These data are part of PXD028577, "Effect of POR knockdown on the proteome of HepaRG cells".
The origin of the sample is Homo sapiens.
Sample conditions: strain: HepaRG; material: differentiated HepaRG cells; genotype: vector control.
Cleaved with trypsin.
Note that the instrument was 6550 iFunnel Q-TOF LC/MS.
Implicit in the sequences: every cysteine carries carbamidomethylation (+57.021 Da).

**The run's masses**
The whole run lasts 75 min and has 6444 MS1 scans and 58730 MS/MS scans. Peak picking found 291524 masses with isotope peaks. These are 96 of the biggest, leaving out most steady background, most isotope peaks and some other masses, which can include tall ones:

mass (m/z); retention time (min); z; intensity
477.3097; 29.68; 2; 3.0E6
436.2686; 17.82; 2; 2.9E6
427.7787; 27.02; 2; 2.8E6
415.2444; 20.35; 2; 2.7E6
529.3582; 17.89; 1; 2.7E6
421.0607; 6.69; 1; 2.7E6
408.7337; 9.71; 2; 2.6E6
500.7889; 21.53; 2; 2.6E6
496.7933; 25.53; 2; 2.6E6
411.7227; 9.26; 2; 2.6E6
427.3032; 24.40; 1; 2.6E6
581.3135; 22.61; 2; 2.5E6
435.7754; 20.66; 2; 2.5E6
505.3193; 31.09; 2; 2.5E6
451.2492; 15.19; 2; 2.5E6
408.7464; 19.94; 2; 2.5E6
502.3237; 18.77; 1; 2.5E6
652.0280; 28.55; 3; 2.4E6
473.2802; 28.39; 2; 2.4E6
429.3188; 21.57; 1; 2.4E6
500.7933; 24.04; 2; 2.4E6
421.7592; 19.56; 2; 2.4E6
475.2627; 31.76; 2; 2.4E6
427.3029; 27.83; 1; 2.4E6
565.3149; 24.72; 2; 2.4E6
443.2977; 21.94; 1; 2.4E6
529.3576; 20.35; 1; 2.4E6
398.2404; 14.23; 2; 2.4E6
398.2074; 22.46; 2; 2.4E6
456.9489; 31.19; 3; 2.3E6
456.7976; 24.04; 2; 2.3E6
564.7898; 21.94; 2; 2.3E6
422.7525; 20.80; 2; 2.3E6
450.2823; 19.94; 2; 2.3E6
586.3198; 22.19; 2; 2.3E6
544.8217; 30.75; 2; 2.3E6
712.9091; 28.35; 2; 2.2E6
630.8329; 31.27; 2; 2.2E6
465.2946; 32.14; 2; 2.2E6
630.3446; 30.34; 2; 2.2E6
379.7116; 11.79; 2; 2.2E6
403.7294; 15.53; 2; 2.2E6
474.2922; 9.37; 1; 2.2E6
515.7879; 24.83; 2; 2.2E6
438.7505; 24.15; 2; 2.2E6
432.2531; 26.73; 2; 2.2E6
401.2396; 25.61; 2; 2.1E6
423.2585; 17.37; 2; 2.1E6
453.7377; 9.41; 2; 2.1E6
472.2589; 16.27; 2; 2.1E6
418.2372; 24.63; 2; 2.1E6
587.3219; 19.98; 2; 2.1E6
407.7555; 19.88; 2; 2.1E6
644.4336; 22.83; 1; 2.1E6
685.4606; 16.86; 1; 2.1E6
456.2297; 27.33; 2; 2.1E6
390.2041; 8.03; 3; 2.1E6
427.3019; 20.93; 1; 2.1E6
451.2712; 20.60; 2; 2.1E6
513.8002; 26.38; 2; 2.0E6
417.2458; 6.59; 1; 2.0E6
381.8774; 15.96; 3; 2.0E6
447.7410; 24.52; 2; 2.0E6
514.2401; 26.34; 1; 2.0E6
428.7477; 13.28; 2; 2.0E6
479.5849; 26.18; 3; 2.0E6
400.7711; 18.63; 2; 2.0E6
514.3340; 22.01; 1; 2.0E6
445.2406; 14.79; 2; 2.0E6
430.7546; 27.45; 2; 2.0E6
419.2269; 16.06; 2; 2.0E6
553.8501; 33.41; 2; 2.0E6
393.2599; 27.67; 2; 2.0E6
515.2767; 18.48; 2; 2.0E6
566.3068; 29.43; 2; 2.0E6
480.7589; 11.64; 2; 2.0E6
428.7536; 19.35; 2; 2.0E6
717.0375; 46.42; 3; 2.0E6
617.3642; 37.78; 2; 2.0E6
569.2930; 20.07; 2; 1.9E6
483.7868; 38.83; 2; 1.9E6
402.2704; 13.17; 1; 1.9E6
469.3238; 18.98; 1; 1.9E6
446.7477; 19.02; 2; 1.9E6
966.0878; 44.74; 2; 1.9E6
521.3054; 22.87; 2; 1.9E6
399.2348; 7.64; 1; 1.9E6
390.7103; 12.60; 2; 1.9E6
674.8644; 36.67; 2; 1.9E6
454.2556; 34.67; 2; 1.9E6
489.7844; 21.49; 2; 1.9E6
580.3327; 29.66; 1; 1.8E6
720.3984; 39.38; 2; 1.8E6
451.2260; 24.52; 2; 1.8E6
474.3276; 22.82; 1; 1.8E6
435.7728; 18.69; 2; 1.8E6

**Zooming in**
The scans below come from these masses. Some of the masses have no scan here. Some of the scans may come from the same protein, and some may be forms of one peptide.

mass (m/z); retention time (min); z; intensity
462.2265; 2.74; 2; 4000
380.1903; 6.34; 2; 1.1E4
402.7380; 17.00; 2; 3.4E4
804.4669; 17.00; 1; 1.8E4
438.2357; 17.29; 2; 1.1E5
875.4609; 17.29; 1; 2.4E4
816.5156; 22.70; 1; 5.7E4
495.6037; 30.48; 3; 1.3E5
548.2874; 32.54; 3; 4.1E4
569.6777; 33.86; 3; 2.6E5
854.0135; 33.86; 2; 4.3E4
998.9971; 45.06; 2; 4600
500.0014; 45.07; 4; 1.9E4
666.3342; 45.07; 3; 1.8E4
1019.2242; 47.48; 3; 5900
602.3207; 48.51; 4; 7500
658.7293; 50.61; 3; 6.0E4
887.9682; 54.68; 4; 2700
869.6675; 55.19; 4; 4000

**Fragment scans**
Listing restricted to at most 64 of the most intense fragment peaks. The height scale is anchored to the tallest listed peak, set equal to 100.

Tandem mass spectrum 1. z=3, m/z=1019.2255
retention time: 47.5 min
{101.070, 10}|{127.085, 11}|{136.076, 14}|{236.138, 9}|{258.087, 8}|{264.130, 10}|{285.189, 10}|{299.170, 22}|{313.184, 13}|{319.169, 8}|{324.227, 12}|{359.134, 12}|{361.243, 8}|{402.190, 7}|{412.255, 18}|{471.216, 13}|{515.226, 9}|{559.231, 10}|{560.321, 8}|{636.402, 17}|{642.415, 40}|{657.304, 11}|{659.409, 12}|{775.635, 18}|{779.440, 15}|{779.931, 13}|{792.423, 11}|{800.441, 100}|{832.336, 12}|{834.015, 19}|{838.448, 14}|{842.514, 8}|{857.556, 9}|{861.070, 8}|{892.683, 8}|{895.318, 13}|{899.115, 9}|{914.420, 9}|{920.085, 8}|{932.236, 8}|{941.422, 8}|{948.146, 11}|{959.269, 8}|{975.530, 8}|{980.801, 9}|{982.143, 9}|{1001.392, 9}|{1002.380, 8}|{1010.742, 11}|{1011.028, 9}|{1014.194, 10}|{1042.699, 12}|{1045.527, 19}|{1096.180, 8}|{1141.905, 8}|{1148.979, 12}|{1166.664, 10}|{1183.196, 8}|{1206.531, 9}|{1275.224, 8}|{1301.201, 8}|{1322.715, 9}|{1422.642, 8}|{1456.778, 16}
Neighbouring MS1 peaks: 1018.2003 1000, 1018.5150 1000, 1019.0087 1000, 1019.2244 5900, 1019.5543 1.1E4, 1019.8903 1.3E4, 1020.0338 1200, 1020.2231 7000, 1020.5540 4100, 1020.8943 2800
What each peak is: 361.243 -> y3+ +TLK; 642.415 -> y6+ +PAI; 800.441 -> y14++; 1322.715 -> y23++; 313.184 -> b4+; 412.255 -> b5+ +V; 1456.778 -> b14+; 285.189 -> a4+; 299.170 -> internal IQG; 324.227 -> internal PLI; 657.304 -> internal PCEK[+43.0058]V; 101.070 -> imm(Q); 136.076 -> imm(Y)
Proposed peptide: AIGAVPLIQGEYMIPCEK[+43.0058]VSTLPAITLK (very low)

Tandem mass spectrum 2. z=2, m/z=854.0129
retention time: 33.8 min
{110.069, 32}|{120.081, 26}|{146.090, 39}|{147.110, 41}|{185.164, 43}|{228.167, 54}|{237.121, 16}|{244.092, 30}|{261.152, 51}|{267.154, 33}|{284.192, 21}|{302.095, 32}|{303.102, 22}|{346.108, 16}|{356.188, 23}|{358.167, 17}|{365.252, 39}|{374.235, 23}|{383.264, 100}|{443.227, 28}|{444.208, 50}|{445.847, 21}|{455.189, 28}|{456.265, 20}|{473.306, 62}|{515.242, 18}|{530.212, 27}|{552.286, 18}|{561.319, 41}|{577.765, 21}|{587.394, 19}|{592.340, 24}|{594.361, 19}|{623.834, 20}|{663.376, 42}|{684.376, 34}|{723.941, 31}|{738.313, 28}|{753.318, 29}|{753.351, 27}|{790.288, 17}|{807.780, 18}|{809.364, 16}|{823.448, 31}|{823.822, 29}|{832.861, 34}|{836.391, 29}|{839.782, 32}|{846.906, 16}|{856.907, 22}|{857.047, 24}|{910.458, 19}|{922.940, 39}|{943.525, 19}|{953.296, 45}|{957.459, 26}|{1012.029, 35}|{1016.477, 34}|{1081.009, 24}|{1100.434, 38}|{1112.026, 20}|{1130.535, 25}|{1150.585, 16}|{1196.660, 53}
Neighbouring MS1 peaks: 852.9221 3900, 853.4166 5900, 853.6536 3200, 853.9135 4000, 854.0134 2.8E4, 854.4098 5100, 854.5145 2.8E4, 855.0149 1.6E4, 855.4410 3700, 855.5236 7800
What each peak is: 147.110 -> y1+ +K; 261.152 -> y2+ +N; 374.235 -> y3+ +L; 473.306 -> y4+ +V; 943.525 -> y8+; 1196.660 -> y11+ +PGV; 284.192 -> b3+ +VAI; 383.264 -> b4+ +V; 561.319 -> b11++; 723.941 -> b14++ +IVL; 365.252 -> b4-H2O+
Proposed peptide: VAIVKPGVPMEIVLNK (very high)

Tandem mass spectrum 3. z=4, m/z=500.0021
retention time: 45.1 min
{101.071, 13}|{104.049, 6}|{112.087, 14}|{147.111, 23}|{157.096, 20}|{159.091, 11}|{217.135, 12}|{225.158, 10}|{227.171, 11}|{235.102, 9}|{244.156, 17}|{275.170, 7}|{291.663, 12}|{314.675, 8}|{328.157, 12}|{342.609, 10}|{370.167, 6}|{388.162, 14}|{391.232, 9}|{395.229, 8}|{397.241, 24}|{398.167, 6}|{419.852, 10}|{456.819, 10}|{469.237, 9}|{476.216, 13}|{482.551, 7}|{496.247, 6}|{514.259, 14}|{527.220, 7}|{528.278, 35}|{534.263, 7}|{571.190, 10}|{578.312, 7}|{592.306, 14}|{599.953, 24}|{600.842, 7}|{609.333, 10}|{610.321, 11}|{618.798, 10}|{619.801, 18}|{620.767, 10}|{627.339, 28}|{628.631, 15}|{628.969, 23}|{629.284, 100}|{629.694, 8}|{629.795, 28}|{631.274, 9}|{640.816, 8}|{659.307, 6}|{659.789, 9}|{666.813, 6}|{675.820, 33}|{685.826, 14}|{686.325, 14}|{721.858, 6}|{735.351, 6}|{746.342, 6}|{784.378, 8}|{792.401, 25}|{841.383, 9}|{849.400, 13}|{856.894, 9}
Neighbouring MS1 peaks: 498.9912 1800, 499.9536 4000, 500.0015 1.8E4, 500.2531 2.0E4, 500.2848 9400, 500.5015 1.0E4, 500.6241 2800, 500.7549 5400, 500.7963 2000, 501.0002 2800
What each peak is: 147.111 -> y1+ +K; 275.170 -> y2+ +Q; 534.263 -> y4+ +MQ; 629.284 -> y10++; 685.826 -> y11++ +L; 735.351 -> y12++ +V; 849.400 -> y14++ +NN; 528.278 -> b5+; 627.339 -> b6+ +V; 620.767 -> y10-NH3++; 609.333 -> b6-H2O+; 610.321 -> b6-NH3+; 328.157 -> internal VNN; 388.162 -> internal MQQ; 101.071 -> imm(Q); 104.049 -> imm(M); 686.325 -> y11++ M+1
Proposed peptide: ISVNNVLPVFDNLMQQK with a potassium ion in place of a proton (+37.956 Da); the site is not settled (high)

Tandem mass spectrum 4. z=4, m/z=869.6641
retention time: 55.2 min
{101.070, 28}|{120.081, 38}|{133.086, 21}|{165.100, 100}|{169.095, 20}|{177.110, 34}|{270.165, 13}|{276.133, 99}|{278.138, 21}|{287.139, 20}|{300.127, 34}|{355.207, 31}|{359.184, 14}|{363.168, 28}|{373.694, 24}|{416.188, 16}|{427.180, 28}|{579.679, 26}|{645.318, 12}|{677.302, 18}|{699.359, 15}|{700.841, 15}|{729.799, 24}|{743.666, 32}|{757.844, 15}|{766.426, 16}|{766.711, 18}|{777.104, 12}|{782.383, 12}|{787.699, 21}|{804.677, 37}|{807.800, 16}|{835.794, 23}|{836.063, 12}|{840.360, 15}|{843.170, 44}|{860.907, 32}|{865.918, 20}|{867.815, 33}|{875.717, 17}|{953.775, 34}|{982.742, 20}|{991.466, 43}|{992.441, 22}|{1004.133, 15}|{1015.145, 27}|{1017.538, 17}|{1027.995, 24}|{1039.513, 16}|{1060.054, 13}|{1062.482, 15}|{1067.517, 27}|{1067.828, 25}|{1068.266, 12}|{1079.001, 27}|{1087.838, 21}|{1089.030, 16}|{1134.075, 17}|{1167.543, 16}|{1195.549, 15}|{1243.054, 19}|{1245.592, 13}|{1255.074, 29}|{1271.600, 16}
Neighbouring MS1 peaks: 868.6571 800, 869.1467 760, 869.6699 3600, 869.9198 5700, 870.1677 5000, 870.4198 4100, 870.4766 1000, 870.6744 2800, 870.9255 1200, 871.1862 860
What each peak is: 355.207 -> y3+ +HAK; 270.165 -> y5++ +AI; 699.359 -> y6+ +C; 1271.600 -> y11+; 1067.517 -> y30+++; 276.133 -> b2+ +FQ; 363.168 -> b3+ +S; 700.841 -> y12-H2O++; 416.188 -> b4-H2O+; 101.070 -> imm(Q); 120.081 -> imm(F)
Proposed peptide: FQSAAIGALQEASEAYLVGLFEDTNLCAIHAK with a calcium ion in place of two protons (+37.947 Da) (unlocalised) (very low)

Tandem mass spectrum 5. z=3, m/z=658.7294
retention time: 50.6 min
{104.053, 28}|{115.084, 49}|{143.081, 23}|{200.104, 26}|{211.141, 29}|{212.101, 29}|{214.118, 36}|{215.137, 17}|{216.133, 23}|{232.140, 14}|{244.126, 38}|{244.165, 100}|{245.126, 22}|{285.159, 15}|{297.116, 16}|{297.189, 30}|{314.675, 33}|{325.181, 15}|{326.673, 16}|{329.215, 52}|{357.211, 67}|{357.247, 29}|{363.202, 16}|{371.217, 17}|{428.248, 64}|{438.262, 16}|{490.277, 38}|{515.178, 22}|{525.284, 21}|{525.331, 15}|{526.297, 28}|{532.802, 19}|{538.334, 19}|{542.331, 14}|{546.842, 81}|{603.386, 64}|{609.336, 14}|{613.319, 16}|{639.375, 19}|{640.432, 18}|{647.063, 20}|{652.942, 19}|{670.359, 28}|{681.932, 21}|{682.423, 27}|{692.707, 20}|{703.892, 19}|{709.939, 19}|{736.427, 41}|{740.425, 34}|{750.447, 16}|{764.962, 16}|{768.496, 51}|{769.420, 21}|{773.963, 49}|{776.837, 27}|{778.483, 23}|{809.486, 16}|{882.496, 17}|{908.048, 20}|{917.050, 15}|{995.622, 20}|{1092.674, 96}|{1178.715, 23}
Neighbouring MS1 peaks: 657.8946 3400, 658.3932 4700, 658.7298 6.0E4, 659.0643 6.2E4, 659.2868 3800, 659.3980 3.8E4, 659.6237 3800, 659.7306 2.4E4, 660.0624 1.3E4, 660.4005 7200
What each peak is: nothing assigned
Proposed peptide: no peptide assigned

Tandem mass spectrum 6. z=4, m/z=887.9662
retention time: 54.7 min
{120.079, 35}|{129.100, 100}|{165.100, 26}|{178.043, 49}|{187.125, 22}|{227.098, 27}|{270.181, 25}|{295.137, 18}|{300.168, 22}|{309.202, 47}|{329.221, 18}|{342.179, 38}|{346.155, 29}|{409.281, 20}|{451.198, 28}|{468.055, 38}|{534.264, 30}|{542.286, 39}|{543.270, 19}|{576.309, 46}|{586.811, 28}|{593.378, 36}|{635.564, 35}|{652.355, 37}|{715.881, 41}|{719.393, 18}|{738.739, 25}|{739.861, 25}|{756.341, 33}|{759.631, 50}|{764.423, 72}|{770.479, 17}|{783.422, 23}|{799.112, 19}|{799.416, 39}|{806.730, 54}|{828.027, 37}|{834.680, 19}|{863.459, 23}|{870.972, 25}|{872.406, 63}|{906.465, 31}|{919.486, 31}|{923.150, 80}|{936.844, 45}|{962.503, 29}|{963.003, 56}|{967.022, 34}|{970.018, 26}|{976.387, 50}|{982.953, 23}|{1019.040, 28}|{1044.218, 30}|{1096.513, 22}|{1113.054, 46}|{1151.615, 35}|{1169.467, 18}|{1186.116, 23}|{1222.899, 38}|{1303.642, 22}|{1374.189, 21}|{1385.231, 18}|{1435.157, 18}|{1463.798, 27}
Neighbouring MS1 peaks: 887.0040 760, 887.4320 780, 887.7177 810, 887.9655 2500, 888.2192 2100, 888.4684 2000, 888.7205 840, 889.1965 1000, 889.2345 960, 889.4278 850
What each peak is: nothing assigned
Proposed peptide: unidentified

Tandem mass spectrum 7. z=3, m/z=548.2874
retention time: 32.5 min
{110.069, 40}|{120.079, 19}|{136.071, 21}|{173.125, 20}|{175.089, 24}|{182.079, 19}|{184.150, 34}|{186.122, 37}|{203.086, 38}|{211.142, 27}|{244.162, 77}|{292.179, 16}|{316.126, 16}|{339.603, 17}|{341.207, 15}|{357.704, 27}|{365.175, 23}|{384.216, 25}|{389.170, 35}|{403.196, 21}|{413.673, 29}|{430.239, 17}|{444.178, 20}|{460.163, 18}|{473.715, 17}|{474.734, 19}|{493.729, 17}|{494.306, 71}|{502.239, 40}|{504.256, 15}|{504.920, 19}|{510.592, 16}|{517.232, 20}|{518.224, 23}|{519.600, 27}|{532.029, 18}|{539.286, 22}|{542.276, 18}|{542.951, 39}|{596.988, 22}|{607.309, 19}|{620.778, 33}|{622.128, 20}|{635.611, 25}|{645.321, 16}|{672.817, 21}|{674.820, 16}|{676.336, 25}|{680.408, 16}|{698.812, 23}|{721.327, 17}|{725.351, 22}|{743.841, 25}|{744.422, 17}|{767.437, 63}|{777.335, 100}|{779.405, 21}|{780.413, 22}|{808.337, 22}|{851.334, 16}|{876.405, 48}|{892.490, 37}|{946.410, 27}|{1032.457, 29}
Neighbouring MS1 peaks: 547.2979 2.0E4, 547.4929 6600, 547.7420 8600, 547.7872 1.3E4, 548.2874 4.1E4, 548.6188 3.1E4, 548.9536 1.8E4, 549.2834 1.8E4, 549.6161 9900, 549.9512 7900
What each peak is: 244.162 -> y2+ +PK; 494.306 -> y4+ +IH; 680.408 -> y6+ +SV; 767.437 -> y7+ +S; 384.216 -> y7++; 510.592 -> y14+++; 211.142 -> b2+ +LP; 777.335 -> b7+; 876.405 -> b8+ +V; 1032.457 -> b10-H2O+; 542.276 -> p-H2O+++; 110.069 -> imm(H); 120.079 -> imm(F)
Proposed peptide: LPFCAMGVSSVIHPK (high)

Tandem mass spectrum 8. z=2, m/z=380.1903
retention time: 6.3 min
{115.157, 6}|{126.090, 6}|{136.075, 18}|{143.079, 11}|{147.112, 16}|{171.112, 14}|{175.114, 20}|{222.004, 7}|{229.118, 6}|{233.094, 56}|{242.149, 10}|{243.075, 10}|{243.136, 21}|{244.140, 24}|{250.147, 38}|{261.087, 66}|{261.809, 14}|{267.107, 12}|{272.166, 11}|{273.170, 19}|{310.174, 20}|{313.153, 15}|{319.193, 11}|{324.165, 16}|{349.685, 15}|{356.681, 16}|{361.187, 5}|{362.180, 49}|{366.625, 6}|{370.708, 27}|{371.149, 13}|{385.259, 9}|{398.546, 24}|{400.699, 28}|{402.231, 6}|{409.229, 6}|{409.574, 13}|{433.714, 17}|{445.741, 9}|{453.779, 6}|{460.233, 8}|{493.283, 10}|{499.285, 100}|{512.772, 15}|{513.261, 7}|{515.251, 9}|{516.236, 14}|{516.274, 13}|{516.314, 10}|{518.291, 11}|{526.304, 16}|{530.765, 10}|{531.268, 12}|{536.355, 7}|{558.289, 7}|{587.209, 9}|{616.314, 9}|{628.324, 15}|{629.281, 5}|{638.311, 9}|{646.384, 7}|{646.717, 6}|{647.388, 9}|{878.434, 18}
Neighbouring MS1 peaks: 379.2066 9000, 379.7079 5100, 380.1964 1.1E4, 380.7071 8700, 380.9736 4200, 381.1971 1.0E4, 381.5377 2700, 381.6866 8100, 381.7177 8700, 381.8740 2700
What each peak is: 147.112 -> y1+ +K; 402.231 -> y4+ +PAS; 499.285 -> y5+ +P; 250.147 -> y5++; 628.324 -> y6+ +E; 261.087 -> b2+ +ME; 243.075 -> b2-H2O+; 233.094 -> a2+
Proposed peptide: MEPPASK (high)

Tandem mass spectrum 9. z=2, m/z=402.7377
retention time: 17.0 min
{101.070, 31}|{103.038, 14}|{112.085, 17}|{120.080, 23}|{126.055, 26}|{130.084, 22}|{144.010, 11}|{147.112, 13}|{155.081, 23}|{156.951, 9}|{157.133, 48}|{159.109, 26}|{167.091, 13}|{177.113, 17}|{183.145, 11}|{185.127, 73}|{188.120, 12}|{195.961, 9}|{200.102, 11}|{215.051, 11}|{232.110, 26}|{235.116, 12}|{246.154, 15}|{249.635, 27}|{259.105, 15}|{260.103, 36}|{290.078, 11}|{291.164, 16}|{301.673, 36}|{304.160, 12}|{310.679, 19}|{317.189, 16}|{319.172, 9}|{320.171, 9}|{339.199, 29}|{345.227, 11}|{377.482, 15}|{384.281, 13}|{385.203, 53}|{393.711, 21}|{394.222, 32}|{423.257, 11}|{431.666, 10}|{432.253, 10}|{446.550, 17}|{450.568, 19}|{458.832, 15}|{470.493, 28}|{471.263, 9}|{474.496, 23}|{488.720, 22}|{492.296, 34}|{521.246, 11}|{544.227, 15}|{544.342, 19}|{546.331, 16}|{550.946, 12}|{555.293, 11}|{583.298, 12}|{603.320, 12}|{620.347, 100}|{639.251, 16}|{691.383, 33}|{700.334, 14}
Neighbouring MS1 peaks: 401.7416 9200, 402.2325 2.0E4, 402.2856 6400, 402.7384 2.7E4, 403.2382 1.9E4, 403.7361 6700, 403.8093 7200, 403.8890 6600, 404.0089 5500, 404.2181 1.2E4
What each peak is: 246.154 -> y2+ +AR; 345.227 -> y3+ +V; 492.296 -> y4+ +F; 620.347 -> y5+ +Q; 310.679 -> y5++; 691.383 -> y6+ +A; 185.127 -> b2+ +LA; 603.320 -> y5-NH3+; 157.133 -> a2+; 394.222 -> p-NH3++; 101.070 -> imm(Q); 112.085 -> imm(R-NH3); 120.080 -> imm(F)
Proposed peptide: LAQFVAR (very high)

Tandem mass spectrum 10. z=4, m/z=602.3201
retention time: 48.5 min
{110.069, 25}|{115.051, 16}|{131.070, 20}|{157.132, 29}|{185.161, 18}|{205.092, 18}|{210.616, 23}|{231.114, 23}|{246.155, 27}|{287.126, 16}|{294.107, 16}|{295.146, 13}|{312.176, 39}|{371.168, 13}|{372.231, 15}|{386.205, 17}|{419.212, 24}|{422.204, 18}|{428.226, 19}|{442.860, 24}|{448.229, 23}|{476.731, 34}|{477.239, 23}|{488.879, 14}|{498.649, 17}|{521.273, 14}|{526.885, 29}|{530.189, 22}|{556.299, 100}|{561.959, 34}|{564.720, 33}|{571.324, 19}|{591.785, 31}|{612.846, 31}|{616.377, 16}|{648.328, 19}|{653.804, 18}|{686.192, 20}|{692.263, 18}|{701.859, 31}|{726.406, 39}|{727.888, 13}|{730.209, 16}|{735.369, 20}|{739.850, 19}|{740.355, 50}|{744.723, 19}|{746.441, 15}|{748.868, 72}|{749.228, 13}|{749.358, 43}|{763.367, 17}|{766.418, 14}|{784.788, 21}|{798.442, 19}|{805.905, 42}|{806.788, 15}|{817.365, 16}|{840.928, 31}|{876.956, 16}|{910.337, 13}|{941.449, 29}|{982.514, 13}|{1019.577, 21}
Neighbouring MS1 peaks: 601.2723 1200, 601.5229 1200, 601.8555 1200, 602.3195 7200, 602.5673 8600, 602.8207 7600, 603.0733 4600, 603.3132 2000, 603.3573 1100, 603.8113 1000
What each peak is: 312.176 -> y2+ +HR; 556.299 -> y4+ +LM; 726.406 -> y6+ +AV; 612.846 -> y11++; 727.888 -> y13++ +MV; 476.731 -> b8++; 591.785 -> b10++ +MV; 648.328 -> b11++ +L; 748.868 -> b13++ +SN; 840.928 -> b15++ +LA; 982.514 -> b18++ +AVL; 744.723 -> b20+++ +MH; 295.146 -> y2-NH3+; 739.850 -> b13-H2O++; 740.355 -> b13-NH3++; 477.239 -> internal HPEL; 110.069 -> imm(H)
Proposed peptide: [-17.0265]-QINHPELHMVLSNLAAVLMHR (high)

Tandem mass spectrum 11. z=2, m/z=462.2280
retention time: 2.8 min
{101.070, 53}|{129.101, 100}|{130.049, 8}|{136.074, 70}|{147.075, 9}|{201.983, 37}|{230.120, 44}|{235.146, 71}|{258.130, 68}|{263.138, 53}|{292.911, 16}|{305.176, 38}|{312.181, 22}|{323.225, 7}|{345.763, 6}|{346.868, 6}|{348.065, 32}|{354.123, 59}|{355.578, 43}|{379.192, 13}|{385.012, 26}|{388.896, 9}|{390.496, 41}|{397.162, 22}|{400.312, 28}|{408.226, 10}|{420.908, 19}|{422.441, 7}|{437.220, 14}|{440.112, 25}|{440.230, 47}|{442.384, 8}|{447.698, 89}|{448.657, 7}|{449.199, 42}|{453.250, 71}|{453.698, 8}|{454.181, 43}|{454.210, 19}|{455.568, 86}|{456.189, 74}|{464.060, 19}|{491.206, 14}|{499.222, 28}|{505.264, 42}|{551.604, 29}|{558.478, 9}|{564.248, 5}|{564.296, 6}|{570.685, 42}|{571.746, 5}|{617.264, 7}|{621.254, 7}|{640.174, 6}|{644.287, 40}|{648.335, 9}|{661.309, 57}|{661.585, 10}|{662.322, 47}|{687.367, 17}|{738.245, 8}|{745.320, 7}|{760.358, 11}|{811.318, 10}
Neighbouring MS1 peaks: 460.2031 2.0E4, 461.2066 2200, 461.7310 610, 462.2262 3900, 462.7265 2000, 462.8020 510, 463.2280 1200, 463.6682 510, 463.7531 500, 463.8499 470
What each peak is: nothing assigned
Proposed peptide: not identified

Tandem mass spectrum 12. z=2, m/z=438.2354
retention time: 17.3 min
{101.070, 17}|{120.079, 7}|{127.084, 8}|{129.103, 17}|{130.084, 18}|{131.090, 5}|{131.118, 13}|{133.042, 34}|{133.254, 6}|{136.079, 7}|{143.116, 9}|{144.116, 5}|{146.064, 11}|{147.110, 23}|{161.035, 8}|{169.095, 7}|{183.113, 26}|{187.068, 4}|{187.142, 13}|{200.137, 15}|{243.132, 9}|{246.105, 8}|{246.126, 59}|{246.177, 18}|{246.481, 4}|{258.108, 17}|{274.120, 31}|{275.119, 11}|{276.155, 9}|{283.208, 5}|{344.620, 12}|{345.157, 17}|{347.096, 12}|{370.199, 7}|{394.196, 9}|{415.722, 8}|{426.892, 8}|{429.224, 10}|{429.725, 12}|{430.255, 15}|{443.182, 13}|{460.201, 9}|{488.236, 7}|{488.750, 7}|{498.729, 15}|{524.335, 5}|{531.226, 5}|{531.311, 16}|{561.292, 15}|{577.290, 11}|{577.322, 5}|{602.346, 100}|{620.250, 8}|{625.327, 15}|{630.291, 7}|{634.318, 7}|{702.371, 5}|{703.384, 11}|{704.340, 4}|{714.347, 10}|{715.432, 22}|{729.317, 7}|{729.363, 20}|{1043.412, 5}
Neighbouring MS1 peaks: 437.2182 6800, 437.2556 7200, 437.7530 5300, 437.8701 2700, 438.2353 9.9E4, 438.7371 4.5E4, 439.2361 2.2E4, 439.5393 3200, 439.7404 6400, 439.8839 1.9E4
What each peak is: 147.110 -> y1+ +K; 246.177 -> y2+ +V; 531.311 -> y5+ +DAV; 602.346 -> y6+ +A; 715.432 -> y7+ +L; 274.120 -> b2+ +CL; 345.157 -> b3+ +A; 531.226 -> b5+ +DA; 630.291 -> b6+ +V; 729.363 -> b7+ +V; 129.103 -> y1-H2O+; 130.084 -> y1-NH3+; 200.137 -> y4-NH3++; 133.042 -> a1+; 246.126 -> a2+; 429.224 -> p-H2O++; 429.725 -> p-NH3++; 258.108 -> internal ADA
Proposed peptide: CLADAVVK (very high)

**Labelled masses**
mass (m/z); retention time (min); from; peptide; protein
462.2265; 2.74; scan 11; unknown; -
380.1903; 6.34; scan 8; MEPPASK; SEPTIN9
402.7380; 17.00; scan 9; LAQFVAR; CHERP
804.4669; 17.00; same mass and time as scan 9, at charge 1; LAQFVAR; CHERP
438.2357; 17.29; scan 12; CLADAVVK; MICOS10
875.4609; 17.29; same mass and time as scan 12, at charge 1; CLADAVVK; MICOS10
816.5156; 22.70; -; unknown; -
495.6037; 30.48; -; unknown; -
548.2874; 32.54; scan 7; LPFCAMGVSSVIHPK; CPOX
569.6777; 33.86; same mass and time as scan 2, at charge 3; VAIVKPGVPMEIVLNK; HYOU1
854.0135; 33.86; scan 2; VAIVKPGVPMEIVLNK; HYOU1
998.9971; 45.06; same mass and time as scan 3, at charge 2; ISVNNVLPVFDNLMQQK with a potassium ion in place of a proton (+37.956 Da) (unlocalised); CTSD
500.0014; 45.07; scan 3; ISVNNVLPVFDNLMQQK + a potassium ion in place of a proton (+37.956 Da) (site open); CTSD
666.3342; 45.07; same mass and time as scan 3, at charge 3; ISVNNVLPVFDNLMQQK with a potassium ion in place of a proton (+37.956 Da) (unlocalised); CTSD
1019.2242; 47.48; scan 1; AIGAVPLIQGEYMIPCEK[+43.0058]VSTLPAITLK (only a guess); CTSD, if the peptide is right
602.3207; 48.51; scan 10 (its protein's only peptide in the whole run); [-17.0265]-QINHPELHMVLSNLAAVLMHR; TTC19 (rests on one peptide)
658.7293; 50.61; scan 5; unknown; -
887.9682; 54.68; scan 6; unknown; -
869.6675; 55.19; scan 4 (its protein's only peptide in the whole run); FQSAAIGALQEASEAYLVGLFEDTNLCAIHAK + a calcium ion in place of two protons (+37.947 Da) (site open) (only a guess); H3-3A, if the peptide is right (rests on one peptide)